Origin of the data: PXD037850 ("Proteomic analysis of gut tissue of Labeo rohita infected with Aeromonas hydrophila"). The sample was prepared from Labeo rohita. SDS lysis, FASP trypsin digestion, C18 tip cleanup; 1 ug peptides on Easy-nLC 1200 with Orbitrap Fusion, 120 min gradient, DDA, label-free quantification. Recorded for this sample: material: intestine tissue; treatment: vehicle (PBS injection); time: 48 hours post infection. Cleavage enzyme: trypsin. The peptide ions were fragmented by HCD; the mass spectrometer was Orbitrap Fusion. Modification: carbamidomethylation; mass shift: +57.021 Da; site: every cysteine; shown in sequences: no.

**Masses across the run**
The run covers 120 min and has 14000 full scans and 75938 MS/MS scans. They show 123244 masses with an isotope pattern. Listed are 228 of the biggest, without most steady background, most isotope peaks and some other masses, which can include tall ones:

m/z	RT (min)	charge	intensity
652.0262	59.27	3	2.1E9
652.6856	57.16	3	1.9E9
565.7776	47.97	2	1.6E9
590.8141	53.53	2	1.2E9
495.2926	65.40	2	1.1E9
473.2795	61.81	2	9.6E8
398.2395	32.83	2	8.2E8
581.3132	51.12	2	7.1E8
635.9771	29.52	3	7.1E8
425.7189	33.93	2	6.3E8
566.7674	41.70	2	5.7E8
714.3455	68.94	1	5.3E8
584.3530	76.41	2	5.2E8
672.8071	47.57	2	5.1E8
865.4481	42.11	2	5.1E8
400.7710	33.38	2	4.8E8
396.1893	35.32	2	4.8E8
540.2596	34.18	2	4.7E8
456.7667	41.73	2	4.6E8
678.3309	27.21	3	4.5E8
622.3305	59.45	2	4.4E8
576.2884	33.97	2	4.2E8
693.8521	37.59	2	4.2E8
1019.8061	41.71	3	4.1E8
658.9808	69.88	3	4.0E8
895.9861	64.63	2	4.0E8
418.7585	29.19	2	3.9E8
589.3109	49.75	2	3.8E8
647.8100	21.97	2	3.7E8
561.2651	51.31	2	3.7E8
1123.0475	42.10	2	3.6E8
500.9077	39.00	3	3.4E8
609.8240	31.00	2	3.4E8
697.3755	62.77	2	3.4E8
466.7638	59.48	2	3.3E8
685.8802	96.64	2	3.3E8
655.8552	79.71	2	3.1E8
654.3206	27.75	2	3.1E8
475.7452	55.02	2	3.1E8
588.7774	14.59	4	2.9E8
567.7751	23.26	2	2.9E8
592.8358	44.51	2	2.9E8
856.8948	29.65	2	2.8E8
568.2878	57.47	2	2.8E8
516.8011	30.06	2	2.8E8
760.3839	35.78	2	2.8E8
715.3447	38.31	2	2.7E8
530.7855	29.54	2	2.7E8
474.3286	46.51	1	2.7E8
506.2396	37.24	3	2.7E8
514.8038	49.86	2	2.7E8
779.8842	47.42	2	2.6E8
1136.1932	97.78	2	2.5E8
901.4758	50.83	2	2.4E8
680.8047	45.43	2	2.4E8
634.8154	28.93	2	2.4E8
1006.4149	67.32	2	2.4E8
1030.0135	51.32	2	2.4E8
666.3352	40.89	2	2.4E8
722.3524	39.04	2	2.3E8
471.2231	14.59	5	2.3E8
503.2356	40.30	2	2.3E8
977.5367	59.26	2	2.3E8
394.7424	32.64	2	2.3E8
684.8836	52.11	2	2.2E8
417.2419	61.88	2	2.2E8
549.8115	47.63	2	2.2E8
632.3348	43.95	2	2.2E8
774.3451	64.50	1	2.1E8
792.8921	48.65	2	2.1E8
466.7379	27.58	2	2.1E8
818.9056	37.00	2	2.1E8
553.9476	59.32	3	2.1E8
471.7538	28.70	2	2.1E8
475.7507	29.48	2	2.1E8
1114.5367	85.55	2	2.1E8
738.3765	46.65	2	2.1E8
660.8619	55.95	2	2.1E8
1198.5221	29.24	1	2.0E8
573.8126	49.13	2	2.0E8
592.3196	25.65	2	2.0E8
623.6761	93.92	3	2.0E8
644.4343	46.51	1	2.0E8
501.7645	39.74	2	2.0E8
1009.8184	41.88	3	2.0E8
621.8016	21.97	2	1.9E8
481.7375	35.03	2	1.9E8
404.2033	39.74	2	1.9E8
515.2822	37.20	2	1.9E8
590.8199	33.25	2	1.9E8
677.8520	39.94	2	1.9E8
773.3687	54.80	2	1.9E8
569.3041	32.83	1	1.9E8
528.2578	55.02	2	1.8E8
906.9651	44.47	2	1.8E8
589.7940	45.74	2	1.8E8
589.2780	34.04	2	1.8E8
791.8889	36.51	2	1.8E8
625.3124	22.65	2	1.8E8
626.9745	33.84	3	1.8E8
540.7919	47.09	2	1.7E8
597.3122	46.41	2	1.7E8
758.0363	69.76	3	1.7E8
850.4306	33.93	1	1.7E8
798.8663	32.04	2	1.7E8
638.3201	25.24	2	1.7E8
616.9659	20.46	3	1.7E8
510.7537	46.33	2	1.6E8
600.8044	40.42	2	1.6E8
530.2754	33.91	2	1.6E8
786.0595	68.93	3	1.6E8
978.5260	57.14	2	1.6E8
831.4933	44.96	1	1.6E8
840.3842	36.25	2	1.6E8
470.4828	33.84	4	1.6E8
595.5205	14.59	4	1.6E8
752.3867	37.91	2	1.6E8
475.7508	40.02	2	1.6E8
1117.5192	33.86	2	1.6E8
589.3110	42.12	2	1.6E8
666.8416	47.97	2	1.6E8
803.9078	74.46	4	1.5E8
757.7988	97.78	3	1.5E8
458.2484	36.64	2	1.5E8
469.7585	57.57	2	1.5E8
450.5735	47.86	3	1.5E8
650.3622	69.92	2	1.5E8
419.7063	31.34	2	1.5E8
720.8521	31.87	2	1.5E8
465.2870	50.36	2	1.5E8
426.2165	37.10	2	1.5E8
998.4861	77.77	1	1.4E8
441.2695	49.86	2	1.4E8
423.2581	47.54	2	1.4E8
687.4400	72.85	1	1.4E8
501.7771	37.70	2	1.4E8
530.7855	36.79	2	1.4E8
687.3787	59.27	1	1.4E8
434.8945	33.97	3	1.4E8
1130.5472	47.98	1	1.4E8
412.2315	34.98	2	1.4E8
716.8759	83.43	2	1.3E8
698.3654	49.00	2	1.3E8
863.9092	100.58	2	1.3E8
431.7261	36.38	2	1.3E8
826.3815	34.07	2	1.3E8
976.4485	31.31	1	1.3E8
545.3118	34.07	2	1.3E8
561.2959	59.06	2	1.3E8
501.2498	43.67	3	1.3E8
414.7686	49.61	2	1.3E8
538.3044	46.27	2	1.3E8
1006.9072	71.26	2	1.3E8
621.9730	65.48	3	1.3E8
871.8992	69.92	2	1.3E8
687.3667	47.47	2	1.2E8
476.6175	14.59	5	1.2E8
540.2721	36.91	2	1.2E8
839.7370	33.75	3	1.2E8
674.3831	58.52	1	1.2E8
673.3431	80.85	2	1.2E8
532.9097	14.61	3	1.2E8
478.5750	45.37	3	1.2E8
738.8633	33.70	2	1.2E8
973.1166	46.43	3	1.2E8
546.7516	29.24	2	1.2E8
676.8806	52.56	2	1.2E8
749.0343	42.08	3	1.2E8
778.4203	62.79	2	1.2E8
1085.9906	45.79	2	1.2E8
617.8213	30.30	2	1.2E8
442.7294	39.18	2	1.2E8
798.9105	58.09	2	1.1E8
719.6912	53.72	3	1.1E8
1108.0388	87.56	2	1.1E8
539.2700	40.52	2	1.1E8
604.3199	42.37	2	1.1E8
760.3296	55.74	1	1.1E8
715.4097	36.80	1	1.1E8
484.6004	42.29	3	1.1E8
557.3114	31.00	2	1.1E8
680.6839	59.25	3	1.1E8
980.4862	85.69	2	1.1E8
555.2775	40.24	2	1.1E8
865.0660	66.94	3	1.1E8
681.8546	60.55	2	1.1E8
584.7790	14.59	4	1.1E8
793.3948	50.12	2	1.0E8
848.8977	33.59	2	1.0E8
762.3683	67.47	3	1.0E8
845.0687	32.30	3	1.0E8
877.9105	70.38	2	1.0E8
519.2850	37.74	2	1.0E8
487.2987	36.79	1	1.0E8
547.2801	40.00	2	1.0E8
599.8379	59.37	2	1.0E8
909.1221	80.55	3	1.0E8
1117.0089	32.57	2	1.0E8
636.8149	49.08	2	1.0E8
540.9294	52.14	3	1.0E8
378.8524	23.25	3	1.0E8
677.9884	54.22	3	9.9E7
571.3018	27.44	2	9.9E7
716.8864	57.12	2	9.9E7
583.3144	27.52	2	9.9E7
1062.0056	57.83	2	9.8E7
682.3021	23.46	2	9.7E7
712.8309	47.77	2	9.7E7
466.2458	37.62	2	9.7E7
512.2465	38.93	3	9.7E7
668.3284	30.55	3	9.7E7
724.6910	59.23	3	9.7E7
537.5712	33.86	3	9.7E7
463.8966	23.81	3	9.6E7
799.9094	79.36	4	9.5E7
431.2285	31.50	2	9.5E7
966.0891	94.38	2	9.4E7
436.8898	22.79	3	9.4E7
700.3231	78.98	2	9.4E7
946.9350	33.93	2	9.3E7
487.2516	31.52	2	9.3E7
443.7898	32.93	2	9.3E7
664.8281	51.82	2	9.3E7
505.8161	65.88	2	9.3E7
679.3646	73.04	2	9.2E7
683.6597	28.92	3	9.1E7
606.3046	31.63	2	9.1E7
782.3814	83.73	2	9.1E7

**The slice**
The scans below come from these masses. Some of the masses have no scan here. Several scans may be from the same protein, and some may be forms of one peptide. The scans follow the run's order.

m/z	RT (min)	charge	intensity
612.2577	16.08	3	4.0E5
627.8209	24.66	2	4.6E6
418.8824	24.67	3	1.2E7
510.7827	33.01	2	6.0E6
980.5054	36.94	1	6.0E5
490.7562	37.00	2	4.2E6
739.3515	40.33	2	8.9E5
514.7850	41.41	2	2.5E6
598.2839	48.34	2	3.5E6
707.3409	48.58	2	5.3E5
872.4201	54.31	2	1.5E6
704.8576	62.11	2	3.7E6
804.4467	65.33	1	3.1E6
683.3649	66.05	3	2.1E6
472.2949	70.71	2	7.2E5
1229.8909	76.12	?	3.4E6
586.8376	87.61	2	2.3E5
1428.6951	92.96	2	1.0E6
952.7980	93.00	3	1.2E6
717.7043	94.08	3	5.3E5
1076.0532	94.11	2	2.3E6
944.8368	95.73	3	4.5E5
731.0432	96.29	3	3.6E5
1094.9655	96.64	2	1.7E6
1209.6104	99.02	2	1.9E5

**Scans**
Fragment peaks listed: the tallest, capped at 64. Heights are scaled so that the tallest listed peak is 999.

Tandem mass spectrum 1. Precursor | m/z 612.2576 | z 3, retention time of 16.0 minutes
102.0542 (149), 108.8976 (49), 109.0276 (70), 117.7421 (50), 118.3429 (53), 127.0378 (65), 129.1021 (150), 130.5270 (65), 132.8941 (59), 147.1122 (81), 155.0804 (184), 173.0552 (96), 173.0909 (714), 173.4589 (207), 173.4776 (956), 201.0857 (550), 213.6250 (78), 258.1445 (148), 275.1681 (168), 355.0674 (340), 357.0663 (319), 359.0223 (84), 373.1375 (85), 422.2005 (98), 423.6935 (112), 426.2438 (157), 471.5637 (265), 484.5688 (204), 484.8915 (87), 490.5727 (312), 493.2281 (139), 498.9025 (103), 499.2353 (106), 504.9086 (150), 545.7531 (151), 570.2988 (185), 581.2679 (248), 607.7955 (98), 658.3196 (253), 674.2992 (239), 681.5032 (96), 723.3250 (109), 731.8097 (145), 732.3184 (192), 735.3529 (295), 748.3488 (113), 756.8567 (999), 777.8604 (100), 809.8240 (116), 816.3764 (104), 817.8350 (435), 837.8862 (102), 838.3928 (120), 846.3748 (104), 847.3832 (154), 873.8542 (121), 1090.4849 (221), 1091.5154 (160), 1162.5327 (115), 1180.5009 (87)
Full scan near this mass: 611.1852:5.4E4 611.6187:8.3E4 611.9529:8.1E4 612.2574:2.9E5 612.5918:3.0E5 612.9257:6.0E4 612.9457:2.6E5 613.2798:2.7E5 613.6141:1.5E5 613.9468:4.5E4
Peak labels: 147.1122: y1; 275.1681: y2; 1090.4849: y10; 545.7531: y10++; 581.2679: y11++; 674.2992: y13++; 731.8097: y14++; 817.8350: y16++; 201.0857: b2; 373.1375: b4; 129.1021: y1-H2O; 258.1445: y2-NH3; 873.8542: y17-NH3++; 173.0909: a2; 102.0542: immonium E
Proposed peptide: AEGDN(+0.98)GEAGGEEEKADQK 80%
Source protein: Non-histone chromosomal HMG-14A-like protein (ROHU_015359, A0A498NPQ8), if the peptide is right

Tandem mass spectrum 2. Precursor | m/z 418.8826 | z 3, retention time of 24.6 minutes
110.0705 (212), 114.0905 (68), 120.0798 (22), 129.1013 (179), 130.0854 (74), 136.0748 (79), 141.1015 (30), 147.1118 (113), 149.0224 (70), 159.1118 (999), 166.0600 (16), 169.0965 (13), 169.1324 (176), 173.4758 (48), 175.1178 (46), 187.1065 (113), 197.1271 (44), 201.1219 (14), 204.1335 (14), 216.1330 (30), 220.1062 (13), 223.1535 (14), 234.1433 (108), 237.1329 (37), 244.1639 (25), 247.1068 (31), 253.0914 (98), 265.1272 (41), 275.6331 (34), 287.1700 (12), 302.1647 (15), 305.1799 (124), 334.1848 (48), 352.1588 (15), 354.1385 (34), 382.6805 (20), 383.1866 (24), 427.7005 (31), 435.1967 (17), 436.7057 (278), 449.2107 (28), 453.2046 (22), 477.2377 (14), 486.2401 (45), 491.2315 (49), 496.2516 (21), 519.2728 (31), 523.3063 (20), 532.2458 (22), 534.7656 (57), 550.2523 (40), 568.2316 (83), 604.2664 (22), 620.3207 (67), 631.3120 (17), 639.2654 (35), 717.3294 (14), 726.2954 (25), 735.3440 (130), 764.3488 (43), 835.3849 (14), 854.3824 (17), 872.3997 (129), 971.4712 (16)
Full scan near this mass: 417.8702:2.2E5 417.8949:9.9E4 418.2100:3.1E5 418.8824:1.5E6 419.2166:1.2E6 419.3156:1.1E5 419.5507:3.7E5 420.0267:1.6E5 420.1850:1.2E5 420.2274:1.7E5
Peak labels: 147.1118: y1; 204.1335: y2; 302.1647: y5++; 519.2728: y9++; 354.1385: b3; 453.2046: b4; 550.2523: b5; 275.6331: b5++; 129.1013: y1-H2O; 130.0854: y1-NH3; 187.1065: y2-NH3; 486.2401: y4-H2O; 435.1967: b4-H2O; 532.2458: b5-H2O; 110.0705: immonium H
Proposed peptide: SEHVPTVNWGK selected as M+1 99%
Source protein: Periplakin isoform X1 (ROHU_015831, A0A498NI43)

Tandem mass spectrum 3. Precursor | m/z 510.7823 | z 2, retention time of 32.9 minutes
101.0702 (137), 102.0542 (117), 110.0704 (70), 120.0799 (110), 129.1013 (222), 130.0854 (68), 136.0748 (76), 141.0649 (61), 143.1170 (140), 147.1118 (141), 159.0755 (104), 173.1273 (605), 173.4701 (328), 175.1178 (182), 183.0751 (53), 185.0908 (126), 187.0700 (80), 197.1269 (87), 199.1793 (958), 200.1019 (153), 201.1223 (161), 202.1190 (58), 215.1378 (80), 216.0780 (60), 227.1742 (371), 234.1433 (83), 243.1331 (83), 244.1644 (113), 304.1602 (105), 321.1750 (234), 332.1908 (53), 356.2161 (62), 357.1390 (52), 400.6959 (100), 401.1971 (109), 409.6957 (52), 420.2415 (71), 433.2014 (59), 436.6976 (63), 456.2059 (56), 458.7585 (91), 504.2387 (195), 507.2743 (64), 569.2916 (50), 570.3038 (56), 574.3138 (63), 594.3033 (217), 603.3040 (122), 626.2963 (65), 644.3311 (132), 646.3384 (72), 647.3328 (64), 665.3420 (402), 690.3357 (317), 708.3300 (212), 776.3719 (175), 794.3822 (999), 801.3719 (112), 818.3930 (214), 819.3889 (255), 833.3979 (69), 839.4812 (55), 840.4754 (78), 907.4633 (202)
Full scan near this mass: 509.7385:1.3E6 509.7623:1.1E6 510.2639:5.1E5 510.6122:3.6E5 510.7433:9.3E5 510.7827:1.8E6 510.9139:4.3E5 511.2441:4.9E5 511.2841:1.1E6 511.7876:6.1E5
Peak labels: 147.1118: y1; 234.1433: y2; 321.1750: y3; 420.2415: y4; 507.2743: y5; 594.3033: y6; 665.3420: y7; 794.3822: y8; 907.4633: y9; 227.1742: b2; 356.2161: b3; 129.1013: y1-H2O; 130.0854: y1-NH3; 647.3328: y7-H2O; 776.3719: y8-H2O; 199.1793: a2; 141.0649: int(AS-H2O); 159.0755: int(AS); 215.1378: int(LE-CO); 243.1331: int(LE); 401.1971: int(LEAS); 102.0542: immonium E
Proposed peptide: LLEASSVSSK 99%
Source protein: Plectin (H4Q32_024422, A0ABQ8LYS5)
Probably mixed in: SLQSVAEER/2 at m/z 509.76, with 175.1178: y1; 201.1223: b2; 304.1602: y2; 433.2014: y3; 504.2387: y4; 603.3040: y5; 690.3357: y6; 818.3930: y7

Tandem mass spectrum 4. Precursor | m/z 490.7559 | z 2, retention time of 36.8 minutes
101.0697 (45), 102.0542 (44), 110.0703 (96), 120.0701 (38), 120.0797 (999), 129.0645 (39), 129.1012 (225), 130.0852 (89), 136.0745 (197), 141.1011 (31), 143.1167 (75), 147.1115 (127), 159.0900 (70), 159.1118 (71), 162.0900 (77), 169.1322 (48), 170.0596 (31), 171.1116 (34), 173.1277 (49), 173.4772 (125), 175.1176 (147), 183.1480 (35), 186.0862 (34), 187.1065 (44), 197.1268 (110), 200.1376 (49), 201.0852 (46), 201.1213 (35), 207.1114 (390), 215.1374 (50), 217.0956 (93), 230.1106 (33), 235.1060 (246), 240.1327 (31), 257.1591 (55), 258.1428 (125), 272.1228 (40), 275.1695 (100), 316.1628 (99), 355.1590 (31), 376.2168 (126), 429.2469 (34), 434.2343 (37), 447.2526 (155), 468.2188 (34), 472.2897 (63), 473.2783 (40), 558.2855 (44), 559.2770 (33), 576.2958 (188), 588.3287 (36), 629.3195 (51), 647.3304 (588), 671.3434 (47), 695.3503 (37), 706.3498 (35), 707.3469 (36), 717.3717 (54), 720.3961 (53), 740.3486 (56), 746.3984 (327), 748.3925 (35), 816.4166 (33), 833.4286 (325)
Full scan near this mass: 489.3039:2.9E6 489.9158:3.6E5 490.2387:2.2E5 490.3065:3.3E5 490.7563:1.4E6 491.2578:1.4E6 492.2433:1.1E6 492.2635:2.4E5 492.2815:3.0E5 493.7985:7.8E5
Peak labels: 147.1115: y1; 275.1695: y2; 376.2168: y3; 447.2526: y4; 576.2958: y5; 647.3304: y6; 746.3984: y7; 833.4286: y8; 235.1060: b2; 129.1012: y1-H2O; 130.0852: y1-NH3; 257.1591: y2-H2O; 258.1428: y2-NH3; 429.2469: y4-H2O; 558.2855: y5-H2O; 629.3195: y6-H2O; 217.0956: b2-H2O; 316.1628: b3-H2O; 207.1114: a2; 143.1167: int(VA-CO); 159.1118: int(SV-CO); 171.1116: int(VA); 187.1065: int(SV); 201.0852: int(AE); 230.1106: int(TQ); 272.1228: int(AEA); 101.0697: immonium Q; 102.0542: immonium E; 120.0797: immonium F
Proposed peptide: FSVAEATQK 99%
Source protein: Plectin (H4Q32_024422, A0ABQ8LYS5)

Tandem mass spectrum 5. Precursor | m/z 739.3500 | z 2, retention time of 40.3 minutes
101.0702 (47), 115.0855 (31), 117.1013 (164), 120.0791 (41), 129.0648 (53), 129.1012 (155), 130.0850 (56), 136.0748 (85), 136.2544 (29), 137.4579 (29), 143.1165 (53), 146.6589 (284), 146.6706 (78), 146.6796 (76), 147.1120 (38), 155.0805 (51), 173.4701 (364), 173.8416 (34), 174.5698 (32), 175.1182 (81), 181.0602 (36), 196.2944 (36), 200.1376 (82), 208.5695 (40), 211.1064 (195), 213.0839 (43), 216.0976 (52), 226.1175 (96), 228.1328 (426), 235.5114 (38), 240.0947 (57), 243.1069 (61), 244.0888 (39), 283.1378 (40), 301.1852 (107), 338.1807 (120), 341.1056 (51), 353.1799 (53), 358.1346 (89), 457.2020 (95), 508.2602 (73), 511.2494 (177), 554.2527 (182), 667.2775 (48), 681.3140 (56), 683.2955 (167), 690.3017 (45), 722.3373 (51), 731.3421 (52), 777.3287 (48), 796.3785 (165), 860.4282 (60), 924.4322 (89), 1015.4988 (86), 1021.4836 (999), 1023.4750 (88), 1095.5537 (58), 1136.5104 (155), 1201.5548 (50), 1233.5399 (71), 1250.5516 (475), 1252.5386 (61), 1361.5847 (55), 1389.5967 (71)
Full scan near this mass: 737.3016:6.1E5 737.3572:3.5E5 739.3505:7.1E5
Peak labels: 175.1182: y1; 338.1807: y2; 683.2955: y5; 796.3785: y6; 1021.4836: y8; 511.2494: y8++; 1136.5104: y9; 1250.5516: y10; 228.1328: b2; 457.2020: b4; 554.2527: b5; 924.4322: b8; 1233.5399: y10-NH3; 1361.5847: y11-NH3; 211.1064: b2-NH3; 200.1376: a2; 213.0839: int(DP); 226.1175: int(PQ); 243.1069: int(QN); 358.1346: int(QND); 101.0702: immonium Q; 136.0748: immonium Y
Proposed peptide: VQNDPQLESEYR 99%
Source protein: Periplakin isoform X1 (ROHU_015831, A0A498NI43)

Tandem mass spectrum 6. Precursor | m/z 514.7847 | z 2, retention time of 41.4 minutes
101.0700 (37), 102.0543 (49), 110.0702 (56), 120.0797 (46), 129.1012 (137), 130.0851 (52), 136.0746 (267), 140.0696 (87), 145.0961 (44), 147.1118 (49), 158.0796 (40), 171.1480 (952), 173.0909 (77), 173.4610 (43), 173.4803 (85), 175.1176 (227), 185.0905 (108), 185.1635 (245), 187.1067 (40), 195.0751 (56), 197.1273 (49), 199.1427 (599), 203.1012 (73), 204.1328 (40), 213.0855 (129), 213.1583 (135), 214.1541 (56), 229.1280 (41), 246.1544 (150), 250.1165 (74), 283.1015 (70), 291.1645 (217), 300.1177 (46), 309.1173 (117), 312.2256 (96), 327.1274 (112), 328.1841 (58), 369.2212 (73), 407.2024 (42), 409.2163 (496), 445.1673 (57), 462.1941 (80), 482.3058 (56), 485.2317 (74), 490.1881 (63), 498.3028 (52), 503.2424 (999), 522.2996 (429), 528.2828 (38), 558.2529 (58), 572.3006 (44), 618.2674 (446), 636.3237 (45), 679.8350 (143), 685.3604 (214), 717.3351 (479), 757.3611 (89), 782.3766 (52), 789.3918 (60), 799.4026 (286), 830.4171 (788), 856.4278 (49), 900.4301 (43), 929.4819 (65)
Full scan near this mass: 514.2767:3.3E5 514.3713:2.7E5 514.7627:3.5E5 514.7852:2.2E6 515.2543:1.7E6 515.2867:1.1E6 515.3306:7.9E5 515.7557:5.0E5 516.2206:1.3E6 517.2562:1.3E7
Peak labels: 147.1118: y1; 204.1328: y2; 291.1645: y3; 503.2424: y5; 618.2674: y6; 717.3351: y7; 830.4171: y8; 929.4819: y9; 199.1427: b2; 312.2256: b3; 129.1012: y1-H2O; 130.0851: y1-NH3; 187.1067: y2-NH3; 485.2317: y5-H2O; 407.2024: y8-NH3++; 171.1480: a2; 185.0905: int(DP-CO); 185.1635: int(VI-CO); 213.0855: int(DP); 213.1583: int(VI); 300.1177: int(PDS); 328.1841: int(IVD)
Proposed peptide: VVIVDPDSGK 99%
Source protein: Plectin (H4Q32_024422, A0ABQ8LYS5)

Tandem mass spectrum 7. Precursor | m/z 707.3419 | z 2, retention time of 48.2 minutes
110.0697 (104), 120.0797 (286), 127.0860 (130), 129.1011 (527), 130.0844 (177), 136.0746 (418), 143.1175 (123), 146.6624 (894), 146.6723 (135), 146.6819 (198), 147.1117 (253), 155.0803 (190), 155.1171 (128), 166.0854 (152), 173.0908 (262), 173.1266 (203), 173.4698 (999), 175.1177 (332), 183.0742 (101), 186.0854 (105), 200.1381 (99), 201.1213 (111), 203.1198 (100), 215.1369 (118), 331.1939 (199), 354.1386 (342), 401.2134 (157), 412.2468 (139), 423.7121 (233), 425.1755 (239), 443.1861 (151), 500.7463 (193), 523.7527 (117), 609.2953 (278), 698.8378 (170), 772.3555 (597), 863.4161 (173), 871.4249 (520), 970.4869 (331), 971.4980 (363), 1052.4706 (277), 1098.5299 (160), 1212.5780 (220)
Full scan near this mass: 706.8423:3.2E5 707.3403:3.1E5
Peak labels: 175.1177: y1; 609.2953: y5; 772.3555: y6; 871.4249: y7; 970.4869: y8; 443.1861: b6; 183.0742: b2-H2O; 354.1386: b5-H2O; 425.1755: b6-H2O; 173.0908: a2; 186.0854: int(AGG); 136.0746: immonium Y; 971.4980: y8 isotope
Proposed peptide: EAGGGAVVYSYSPR selected as M+1 90%
Source protein: NADH dehydrogenase [ubiquinone] 1 alpha subcomplex assembly factor 3 (H4Q32_030773, A0ABQ8LDX2)

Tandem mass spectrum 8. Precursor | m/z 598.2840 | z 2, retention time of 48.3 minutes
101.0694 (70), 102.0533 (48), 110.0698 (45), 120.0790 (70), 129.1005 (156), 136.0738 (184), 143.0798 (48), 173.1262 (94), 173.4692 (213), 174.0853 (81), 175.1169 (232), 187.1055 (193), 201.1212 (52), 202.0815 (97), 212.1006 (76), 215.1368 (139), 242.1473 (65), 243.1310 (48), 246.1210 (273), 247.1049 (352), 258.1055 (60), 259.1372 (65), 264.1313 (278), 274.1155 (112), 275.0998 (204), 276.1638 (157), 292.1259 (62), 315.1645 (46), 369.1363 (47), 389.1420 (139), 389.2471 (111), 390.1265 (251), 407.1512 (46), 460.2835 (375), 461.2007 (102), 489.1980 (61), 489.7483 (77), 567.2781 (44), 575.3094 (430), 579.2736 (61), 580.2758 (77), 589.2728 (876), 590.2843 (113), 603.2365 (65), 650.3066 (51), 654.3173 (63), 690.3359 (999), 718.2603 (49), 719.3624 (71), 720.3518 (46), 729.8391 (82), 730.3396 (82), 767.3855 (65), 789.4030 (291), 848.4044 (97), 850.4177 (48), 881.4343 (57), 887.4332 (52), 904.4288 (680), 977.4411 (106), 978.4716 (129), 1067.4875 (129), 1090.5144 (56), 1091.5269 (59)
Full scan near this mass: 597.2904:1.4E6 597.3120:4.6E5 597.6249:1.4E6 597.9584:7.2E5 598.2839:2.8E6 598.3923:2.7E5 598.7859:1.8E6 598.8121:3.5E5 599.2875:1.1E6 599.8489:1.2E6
Peak labels: 175.1169: y1; 276.1638: y2; 389.2471: y3; 460.2835: y4; 575.3094: y5; 690.3359: y6; 789.4030: y7; 904.4288: y8; 1067.4875: y9; 292.1259: b2; 407.1512: b3; 259.1372: y2-NH3; 274.1155: b2-H2O; 275.0998: b2-NH3; 389.1420: b3-H2O; 390.1265: b3-NH3; 489.1980: b4-NH3; 603.2365: b5-H2O; 718.2603: b6-H2O; 101.0694: a1; 264.1313: a2; 589.2728: p-H2O++; 215.1368: int(IT); 136.0738: immonium Y
Proposed peptide: QYDVDDAITR 99%
Source protein: Plectin (H4Q32_024422, A0ABQ8LYS5)
Probably mixed in: NSLQEQLEEESEAKR/3 at m/z 597.29, with 202.0815: b2; 315.1645: b3; 719.3624: y6; 848.4044: y7; 977.4411: y8

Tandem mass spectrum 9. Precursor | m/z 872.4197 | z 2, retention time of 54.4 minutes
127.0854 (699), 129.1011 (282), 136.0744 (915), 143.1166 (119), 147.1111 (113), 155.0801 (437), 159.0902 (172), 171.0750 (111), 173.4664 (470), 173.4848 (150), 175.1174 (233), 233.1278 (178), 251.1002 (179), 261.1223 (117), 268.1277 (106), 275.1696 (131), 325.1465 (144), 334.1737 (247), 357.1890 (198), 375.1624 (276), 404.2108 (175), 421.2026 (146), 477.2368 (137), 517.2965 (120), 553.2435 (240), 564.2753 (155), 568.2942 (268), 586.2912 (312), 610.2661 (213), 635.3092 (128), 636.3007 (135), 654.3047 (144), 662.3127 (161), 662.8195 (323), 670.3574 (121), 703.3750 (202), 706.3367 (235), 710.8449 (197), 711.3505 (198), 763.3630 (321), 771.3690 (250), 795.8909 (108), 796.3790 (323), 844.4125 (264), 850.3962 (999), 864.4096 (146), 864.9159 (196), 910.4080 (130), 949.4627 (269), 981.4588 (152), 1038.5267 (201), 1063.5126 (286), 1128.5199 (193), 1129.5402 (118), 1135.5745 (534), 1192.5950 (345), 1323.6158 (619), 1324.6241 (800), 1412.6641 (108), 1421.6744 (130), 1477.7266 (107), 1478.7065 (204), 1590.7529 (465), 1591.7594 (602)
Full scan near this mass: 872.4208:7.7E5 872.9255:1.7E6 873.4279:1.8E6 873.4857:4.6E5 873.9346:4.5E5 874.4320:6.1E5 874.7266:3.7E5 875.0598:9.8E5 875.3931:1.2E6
Peak labels: 175.1174: y1; 477.2368: y5; 564.2753: y6; 635.3092: y7; 706.3367: y8; 763.3630: y9; 850.3962: y10; 949.4627: y11; 1063.5126: y12; 1323.6158: y14; 662.3127: y14++; 334.1737: b3; 421.2026: b4; 981.4588: b9; 143.1166: a2; 375.1624: int(PYN); 136.0744: immonium Y; 1324.6241: y14 isotope
Proposed peptide: GLYSPYNVSGAASASGSR 99%
Source protein: Plectin (H4Q32_024422, A0ABQ8LYS5)
Probably mixed in: GPPGPM(+15.99)GPPGLGGAPGEAGR/2 at m/z 872.93, with 155.0801: b2; 553.2435: b6; 586.2912: y6; 771.3690: y9; 1038.5267: y12; 1135.5745: y13; 1192.5950: y14; 1590.7529: y18

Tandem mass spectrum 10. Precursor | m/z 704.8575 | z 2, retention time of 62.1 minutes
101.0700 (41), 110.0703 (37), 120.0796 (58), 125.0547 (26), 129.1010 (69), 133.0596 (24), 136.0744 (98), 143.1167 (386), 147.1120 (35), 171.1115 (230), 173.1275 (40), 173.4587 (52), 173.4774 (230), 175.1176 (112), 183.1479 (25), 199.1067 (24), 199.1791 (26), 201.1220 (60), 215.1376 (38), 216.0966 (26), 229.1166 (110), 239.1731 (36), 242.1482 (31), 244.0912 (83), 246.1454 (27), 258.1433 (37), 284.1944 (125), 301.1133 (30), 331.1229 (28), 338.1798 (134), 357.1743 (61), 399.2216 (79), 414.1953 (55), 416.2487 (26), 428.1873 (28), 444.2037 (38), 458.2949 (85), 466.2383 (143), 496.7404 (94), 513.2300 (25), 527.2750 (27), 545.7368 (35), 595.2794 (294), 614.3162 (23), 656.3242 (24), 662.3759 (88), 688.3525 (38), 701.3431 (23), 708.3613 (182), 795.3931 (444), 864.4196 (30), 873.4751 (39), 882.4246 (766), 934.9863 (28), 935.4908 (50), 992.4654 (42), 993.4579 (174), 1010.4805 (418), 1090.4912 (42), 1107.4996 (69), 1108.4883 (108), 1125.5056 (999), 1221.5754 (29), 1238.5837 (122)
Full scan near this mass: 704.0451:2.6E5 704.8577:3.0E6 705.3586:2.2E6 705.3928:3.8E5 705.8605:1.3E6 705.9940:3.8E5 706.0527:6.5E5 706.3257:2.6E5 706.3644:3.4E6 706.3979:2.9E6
Peak labels: 175.1176: y1; 338.1798: y2; 466.2383: y3; 595.2794: y4; 708.3613: y5; 795.3931: y6; 882.4246: y7; 1010.4805: y8; 1125.5056: y9; 1238.5837: y10; 171.1115: b2; 284.1944: b3; 399.2216: b4; 527.2750: b5; 614.3162: b6; 701.3431: b7; 864.4196: y7-H2O; 992.4654: y8-H2O; 993.4579: y8-NH3; 496.7404: y8-H2O++; 1107.4996: y9-H2O; 1108.4883: y9-NH3; 1221.5754: y10-NH3; 143.1167: a2; 173.1275: int(SI-CO); 201.1220: int(SI); 216.0966: int(QS); 229.1166: int(ID); 244.0912: int(DQ); 331.1229: int(DQS); 357.1743: int(IDQ); 444.2037: int(IDQS); 101.0700: immonium Q; 136.0744: immonium Y
Proposed peptide: GLIDQSSIEQYR 99%
Source protein: Plectin (H4Q32_024422, A0ABQ8LYS5)

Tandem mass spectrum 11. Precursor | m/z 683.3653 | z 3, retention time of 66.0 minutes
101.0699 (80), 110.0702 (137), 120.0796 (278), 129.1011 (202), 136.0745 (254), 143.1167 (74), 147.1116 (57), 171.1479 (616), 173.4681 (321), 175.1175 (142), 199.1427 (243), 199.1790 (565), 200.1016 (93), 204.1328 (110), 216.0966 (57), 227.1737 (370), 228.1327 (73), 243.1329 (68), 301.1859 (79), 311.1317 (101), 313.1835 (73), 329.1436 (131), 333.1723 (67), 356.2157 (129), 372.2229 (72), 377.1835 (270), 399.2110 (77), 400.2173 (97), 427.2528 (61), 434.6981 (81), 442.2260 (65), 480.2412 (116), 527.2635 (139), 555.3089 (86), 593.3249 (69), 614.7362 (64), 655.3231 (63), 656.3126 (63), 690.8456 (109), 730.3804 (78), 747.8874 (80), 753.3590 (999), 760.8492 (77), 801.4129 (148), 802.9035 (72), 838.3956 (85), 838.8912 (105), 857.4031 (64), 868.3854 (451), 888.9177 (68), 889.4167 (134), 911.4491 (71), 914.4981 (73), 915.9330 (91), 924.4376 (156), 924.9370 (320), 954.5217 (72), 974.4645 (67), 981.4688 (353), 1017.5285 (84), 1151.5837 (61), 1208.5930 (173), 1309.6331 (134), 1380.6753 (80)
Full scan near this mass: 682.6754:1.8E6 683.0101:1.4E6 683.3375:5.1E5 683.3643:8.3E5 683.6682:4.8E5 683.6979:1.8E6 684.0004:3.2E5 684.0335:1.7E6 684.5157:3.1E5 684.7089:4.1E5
Peak labels: 175.1175: y1; 399.2110: y3; 527.2635: y4; 656.3126: y5; 753.3590: y6; 377.1835: y6++; 868.3854: y7; 434.6981: y7++; 981.4688: y8; 1151.5837: y10; 1208.5930: y11; 1309.6331: y12; 655.3231: y12++; 1380.6753: y13; 690.8456: y13++; 911.4491: y17++; 227.1737: b2; 356.2157: b3; 427.2528: b4; 555.3089: b5; 954.5217: b10; 802.9035: y15-NH3++; 199.1790: a2; 200.1016: int(AQ); 216.0966: int(QS); 228.1327: int(GGI); 243.1329: int(LE); 311.1317: int(EAQ-H2O); 313.1835: int(AQI); 329.1436: int(EAQ); 442.2260: int(LEAQ); 101.0699: immonium Q; 110.0702: immonium H
Proposed peptide: LLEAQIATGGIIDPEQSHR 99%
Source protein: Plectin (H4Q32_024422, A0ABQ8LYS5)

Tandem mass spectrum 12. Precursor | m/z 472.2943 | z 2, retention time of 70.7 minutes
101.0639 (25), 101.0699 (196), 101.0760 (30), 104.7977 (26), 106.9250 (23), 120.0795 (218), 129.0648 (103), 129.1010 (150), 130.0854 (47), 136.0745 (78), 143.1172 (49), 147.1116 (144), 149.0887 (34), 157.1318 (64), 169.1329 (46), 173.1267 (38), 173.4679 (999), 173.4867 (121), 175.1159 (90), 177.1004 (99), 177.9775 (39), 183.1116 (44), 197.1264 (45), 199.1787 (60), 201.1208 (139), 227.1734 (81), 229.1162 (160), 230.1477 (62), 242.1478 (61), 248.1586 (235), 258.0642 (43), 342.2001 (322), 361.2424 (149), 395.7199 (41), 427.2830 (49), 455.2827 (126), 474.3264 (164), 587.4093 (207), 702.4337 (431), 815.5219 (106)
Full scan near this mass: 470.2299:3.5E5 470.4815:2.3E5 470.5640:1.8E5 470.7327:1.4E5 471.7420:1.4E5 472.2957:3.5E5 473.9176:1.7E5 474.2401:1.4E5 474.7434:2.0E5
Peak labels: 147.1116: y1; 248.1586: y2; 361.2424: y3; 474.3264: y4; 587.4093: y5; 702.4337: y6; 815.5219: y7; 129.0648: b2; 242.1478: b3; 129.1010: y1-H2O; 130.0854: y1-NH3; 230.1477: y2-H2O; 101.0699: a2; 342.2001: int(LDI); 455.2827: int(LDIL)
Proposed peptide: GALDILITK 99%
Source protein: Tetraspanin (H4Q32_013622, A0ABQ8LTV6)

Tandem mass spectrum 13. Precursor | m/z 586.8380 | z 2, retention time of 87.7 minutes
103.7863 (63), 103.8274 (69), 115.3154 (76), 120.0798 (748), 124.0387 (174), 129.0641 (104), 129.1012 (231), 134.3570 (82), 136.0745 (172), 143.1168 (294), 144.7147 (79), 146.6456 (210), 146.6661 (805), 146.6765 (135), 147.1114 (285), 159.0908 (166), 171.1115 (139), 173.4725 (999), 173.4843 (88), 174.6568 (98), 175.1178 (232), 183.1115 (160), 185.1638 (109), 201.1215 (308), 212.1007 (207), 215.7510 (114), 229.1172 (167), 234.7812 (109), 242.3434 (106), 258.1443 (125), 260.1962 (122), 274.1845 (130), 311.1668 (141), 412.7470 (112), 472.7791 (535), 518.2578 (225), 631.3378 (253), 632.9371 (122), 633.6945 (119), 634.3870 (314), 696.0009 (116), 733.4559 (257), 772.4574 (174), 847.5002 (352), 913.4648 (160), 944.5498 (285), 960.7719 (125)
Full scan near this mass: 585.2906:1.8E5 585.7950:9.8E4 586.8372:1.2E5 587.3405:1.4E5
Peak labels: 147.1114: y1; 260.1962: y2; 634.3870: y5; 733.4559: y6; 847.5002: y7; 944.5498: y8; 472.7791: y8++; 229.1172: b2; 913.4648: b8; 129.1012: y1-H2O; 201.1215: a2; 311.1668: int(PNV); 120.0798: immonium F
Proposed peptide: LDPNVLNFLK 99%
Source protein: NADH dehydrogenase [ubiquinone] 1 alpha subcomplex assembly factor 3 (H4Q32_030773, A0ABQ8LDX2)

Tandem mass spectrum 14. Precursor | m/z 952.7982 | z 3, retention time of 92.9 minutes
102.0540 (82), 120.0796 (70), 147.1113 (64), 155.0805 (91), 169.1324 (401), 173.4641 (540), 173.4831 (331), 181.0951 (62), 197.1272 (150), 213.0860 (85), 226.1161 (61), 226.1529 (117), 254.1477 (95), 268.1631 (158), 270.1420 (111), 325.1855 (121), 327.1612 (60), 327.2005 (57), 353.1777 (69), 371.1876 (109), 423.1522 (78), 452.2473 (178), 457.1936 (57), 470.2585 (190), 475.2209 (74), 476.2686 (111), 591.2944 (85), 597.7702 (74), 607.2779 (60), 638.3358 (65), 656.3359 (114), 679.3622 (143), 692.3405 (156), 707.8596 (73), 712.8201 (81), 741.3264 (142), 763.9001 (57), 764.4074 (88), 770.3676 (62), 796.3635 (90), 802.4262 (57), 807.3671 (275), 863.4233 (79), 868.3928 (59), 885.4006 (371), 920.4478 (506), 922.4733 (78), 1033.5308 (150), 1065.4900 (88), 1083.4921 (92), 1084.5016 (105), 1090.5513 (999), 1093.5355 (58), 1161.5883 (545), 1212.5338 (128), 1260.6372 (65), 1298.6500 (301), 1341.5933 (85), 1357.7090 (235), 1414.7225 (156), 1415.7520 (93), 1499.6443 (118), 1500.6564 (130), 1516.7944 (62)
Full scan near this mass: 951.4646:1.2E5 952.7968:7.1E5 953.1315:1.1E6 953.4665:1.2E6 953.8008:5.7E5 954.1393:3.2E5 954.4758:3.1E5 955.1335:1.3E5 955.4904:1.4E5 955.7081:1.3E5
Peak labels: 147.1113: y1; 476.2686: y4; 591.2944: y5; 692.3405: y6; 807.3671: y7; 920.4478: y8; 1033.5308: y9; 1090.5513: y10; 1161.5883: y11; 1260.6372: y12; 1357.7090: y13; 679.3622: y13++; 1414.7225: y14; 707.8596: y14++; 270.1420: b3; 371.1876: b4; 470.2585: b5; 656.3359: b6; 770.3676: b7; 885.4006: b8; 1083.4921: b10; 1212.5338: b11; 1341.5933: b12; 1499.6443: b14; 181.0951: b2-H2O; 353.1777: b4-H2O; 452.2473: b5-H2O; 638.3358: b6-H2O; 868.3928: b8-NH3; 1065.4900: b10-H2O; 155.0805: int(GP); 169.1324: int(PV-CO); 197.1272: int(PV); 213.0860: int(DP); 254.1477: int(GPV); 268.1631: int(PVA); 325.1855: int(GPVA); 102.0540: immonium E; 1084.5016: b10 isotope; 1500.6564: b14 isotope
Proposed peptide: TPATVWNDPTEETGPVAGILDTDSLEK 99%
Source protein: Plectin (H4Q32_024422, A0ABQ8LYS5)

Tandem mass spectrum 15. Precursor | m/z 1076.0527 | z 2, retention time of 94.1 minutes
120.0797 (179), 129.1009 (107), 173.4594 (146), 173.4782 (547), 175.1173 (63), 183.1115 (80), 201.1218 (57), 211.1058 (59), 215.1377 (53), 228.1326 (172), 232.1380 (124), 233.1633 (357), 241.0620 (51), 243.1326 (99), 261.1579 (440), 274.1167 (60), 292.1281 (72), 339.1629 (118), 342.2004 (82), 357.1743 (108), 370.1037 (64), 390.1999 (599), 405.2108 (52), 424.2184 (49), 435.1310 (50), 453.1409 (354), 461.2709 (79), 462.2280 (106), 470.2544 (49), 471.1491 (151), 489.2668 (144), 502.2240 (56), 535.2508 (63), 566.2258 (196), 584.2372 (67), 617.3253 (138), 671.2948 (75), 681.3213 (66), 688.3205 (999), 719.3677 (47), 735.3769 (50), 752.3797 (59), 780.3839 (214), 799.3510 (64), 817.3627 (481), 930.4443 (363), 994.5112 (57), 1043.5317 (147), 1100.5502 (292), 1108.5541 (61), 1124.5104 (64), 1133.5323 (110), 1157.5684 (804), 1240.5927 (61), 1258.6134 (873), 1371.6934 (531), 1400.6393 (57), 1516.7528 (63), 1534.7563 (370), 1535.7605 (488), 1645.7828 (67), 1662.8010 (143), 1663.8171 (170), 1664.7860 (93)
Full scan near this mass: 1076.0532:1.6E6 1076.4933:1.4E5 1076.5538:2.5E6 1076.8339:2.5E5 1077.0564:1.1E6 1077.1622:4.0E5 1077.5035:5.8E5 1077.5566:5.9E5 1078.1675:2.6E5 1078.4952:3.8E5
Peak labels: 175.1173: y1; 232.1380: y2; 462.2280: y4; 688.3205: y6; 817.3627: y7; 930.4443: y8; 1043.5317: y9; 1100.5502: y10; 1157.5684: y11; 1258.6134: y12; 1371.6934: y13; 1534.7563: y14; 1662.8010: y15; 261.1579: b2; 390.1999: b3; 489.2668: b4; 617.3253: b5; 780.3839: b6; 994.5112: b8; 1108.5541: b10; 671.2948: y6-NH3; 799.3510: y7-H2O; 1240.5927: y12-H2O; 1516.7528: y14-H2O; 1645.7828: y15-NH3; 233.1633: a2; 461.2709: a4; 215.1377: int(LT); 228.1326: int(VQ); 243.1326: int(LE); 292.1281: int(QY); 339.1629: int(EVQ-H2O); 342.2004: int(LEV); 357.1743: int(EVQ); 405.2108: int(QYL); 470.2544: int(LEVQ); 120.0797: immonium F; 1535.7605: y14 isotope; 1663.8171: y15 isotope
Proposed peptide: FLEVQYLTGGLIEPETEGR 99%
Source protein: Plectin (H4Q32_024422, A0ABQ8LYS5)

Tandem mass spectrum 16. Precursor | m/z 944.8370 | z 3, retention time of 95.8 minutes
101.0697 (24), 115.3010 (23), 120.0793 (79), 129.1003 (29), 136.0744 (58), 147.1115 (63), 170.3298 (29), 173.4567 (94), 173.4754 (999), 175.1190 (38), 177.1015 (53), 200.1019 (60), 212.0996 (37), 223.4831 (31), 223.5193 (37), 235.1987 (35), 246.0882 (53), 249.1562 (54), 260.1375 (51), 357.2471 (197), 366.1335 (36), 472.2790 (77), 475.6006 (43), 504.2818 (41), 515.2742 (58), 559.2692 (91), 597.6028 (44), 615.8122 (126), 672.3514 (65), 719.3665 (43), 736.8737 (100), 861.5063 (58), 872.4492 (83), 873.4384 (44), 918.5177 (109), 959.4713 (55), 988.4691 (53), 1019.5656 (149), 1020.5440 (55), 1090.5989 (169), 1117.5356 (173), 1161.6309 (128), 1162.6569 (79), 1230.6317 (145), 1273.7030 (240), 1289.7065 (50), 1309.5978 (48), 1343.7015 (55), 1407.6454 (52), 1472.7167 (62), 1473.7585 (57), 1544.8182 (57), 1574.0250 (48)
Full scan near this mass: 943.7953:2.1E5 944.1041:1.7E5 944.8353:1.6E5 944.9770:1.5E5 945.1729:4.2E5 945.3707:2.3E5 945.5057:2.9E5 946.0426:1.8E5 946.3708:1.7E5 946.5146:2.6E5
Peak labels: 147.1115: y1; 357.2471: y3; 472.2790: y4; 861.5063: y7; 918.5177: y8; 1019.5656: y9; 1090.5989: y10; 1161.6309: y11; 1289.7065: y12; 246.0882: b2; 515.2742: b4; 1117.5356: b10; 559.2692: b10++; 1230.6317: b11; 615.8122: b11++; 1343.7015: b12; 672.3514: b12++; 1472.7167: b13; 736.8737: b13++; 129.1003: y1-H2O; 200.1019: int(AQ); 101.0697: immonium Q; 120.0793: immonium F; 136.0744: immonium Y
Proposed peptide: NMIRPGTAFELLEAQAATGYIIDPIK 99%
Source protein: Plectin (H4Q32_024422, A0ABQ8LYS5)

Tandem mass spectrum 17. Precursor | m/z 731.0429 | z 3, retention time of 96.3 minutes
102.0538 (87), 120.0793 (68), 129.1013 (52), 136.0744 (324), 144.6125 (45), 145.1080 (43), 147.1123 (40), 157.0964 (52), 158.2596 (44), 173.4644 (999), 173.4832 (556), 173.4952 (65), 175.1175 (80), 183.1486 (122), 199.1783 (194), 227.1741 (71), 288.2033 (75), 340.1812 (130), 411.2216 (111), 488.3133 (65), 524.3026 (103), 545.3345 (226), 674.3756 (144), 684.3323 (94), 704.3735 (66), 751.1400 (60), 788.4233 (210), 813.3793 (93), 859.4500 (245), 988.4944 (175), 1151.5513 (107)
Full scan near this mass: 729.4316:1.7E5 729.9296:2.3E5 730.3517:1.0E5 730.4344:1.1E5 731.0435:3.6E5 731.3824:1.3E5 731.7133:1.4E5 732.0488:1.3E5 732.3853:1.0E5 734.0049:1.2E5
Peak labels: 175.1175: y1; 288.2033: y2; 488.3133: y4; 545.3345: y5; 674.3756: y6; 788.4233: y7; 859.4500: y8; 988.4944: y9; 1151.5513: y10; 227.1741: b2; 199.1783: a2; 340.1812: int(PIE); 411.2216: int(PIEA); 524.3026: int(PIEAL); 684.3323: int(PIEALC); 102.0538: immonium E; 136.0744: immonium Y
Proposed peptide: LLPIEALCEYEANEGSILR selected as M+1 99%
Source protein: Periplakin isoform X1 (ROHU_015831, A0A498NI43)

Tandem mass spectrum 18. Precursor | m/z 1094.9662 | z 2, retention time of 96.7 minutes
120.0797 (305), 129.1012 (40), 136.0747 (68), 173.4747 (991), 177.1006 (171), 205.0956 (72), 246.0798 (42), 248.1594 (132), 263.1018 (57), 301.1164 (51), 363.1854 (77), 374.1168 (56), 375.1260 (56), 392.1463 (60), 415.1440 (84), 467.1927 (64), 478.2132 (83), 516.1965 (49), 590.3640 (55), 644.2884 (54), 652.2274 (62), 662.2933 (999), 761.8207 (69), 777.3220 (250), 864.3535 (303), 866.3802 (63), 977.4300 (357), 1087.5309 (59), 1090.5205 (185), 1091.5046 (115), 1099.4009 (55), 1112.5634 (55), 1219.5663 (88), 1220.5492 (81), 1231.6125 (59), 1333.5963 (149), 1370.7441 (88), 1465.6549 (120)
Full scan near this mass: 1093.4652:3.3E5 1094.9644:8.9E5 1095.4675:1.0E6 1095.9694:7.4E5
Peak labels: 248.1594: y2; 363.1854: y3; 478.2132: y4; 662.2933: y6; 777.3220: y7; 864.3535: y8; 977.4300: y9; 1090.5205: y10; 1219.5663: y11; 1333.5963: y12; 205.0956: b2; 467.1927: b4; 1099.4009: b9; 129.1012: y1-H2O; 644.2884: y6-H2O; 177.1006: a2; 263.1018: int(FD); 374.1168: int(DEE); 392.1463: int(FDE); 415.1440: int(DPSD); 120.0797: immonium F
Proposed peptide: GFFDEEMNEILSDPSDDTK 99%
Source protein: Plectin (H4Q32_024422, A0ABQ8LYS5)

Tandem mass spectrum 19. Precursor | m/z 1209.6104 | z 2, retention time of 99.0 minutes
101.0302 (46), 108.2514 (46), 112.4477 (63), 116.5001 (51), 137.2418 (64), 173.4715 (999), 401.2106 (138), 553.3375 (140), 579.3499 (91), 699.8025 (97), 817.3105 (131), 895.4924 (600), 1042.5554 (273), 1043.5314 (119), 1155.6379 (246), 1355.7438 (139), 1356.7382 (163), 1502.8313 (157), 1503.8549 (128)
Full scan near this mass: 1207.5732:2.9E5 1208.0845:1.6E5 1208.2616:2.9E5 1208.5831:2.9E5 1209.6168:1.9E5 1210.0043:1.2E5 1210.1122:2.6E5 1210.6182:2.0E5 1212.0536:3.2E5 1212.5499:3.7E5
Peak labels: 553.3375: y5; 895.4924: y9; 1042.5554: y10; 1155.6379: y11; 1355.7438: y13; 1502.8313: y14; 817.3105: b8; 1356.7382: y13 isotope
Proposed peptide: EVDDTGAEVFTVLFPSGTPLPAR 90%
Source protein: Heat shock 70 kDa protein 14 (H4Q32_021813, A0ABQ8MRN9)

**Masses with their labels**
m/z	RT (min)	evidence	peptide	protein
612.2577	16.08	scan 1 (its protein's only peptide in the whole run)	AEGDN(+0.98)GEAGGEEEKADQK (uncertain)	Non-histone chromosomal HMG-14A-like protein (A0A498NPQ8), if the peptide is right (rests on one peptide)
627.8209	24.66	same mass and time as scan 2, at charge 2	SEHVPTVNWGK selected as M+1	Periplakin isoform X1 (A0A498NI43)
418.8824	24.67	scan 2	SEHVPTVNWGK selected as M+1	Periplakin isoform X1 (A0A498NI43)
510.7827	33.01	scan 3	LLEASSVSSK	Plectin (A0ABQ8LYS5)
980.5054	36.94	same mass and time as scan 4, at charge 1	FSVAEATQK	Plectin (A0ABQ8LYS5)
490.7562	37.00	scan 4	FSVAEATQK	Plectin (A0ABQ8LYS5)
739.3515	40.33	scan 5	VQNDPQLESEYR	Periplakin isoform X1 (A0A498NI43)
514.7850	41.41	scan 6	VVIVDPDSGK	Plectin (A0ABQ8LYS5)
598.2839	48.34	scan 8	QYDVDDAITR	Plectin (A0ABQ8LYS5)
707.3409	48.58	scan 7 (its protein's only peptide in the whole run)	EAGGGAVVYSYSPR selected as M+1	NADH dehydrogenase [ubiquinone] 1 alpha subcomplex assembly factor 3 (A0ABQ8LDX2) (rests on one peptide)
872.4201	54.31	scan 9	GLYSPYNVSGAASASGSR	Plectin (A0ABQ8LYS5)
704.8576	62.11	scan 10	GLIDQSSIEQYR	Plectin (A0ABQ8LYS5)
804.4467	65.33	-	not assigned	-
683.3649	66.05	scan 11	LLEAQIATGGIIDPEQSHR	Plectin (A0ABQ8LYS5)
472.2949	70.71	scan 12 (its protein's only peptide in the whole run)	GALDILITK	Tetraspanin (A0ABQ8LTV6) (rests on one peptide)
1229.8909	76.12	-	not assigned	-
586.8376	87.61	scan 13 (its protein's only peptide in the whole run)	LDPNVLNFLK	NADH dehydrogenase [ubiquinone] 1 alpha subcomplex assembly factor 3 (A0ABQ8LDX2) (rests on one peptide)
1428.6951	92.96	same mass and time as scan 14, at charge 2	TPATVWNDPTEETGPVAGILDTDSLEK	Plectin (A0ABQ8LYS5)
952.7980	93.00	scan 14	TPATVWNDPTEETGPVAGILDTDSLEK	Plectin (A0ABQ8LYS5)
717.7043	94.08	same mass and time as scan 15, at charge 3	FLEVQYLTGGLIEPETEGR	Plectin (A0ABQ8LYS5)
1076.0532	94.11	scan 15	FLEVQYLTGGLIEPETEGR	Plectin (A0ABQ8LYS5)
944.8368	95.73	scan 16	NMIRPGTAFELLEAQAATGYIIDPIK	Plectin (A0ABQ8LYS5)
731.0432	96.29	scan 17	LLPIEALCEYEANEGSILR selected as M+1	Periplakin isoform X1 (A0A498NI43)
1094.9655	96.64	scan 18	GFFDEEMNEILSDPSDDTK	Plectin (A0ABQ8LYS5)
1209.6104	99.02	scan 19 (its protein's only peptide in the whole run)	EVDDTGAEVFTVLFPSGTPLPAR	Heat shock 70 kDa protein 14 (A0ABQ8MRN9) (rests on one peptide)

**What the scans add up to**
- Scans 2, 5 and 17: 3 peptides of Periplakin isoform X1 (ROHU_015831, A0A498NI43). These scans cover residues 24-34, 293-311 and 952-963 of its 1650 residues.
- Scans 3, 4, 6, 8, 9, 10, 11, 14, 15, 16 and 18: 11 peptides of Plectin (H4Q32_024422, A0ABQ8LYS5). These scans cover residues 3869-3894, 3955-3973, 3983-4001, 4054-4063, 4115-4136, 4179-4205, 4244-4252, 4301-4319 and 4377-4404 of its 4445 residues.
- Scans 7 and 13: 2 peptides of NADH dehydrogenase [ubiquinone] 1 alpha subcomplex assembly factor 3 (H4Q32_030773, A0ABQ8LDX2). These scans cover residues 58-71 and 131-140 of its 207 residues.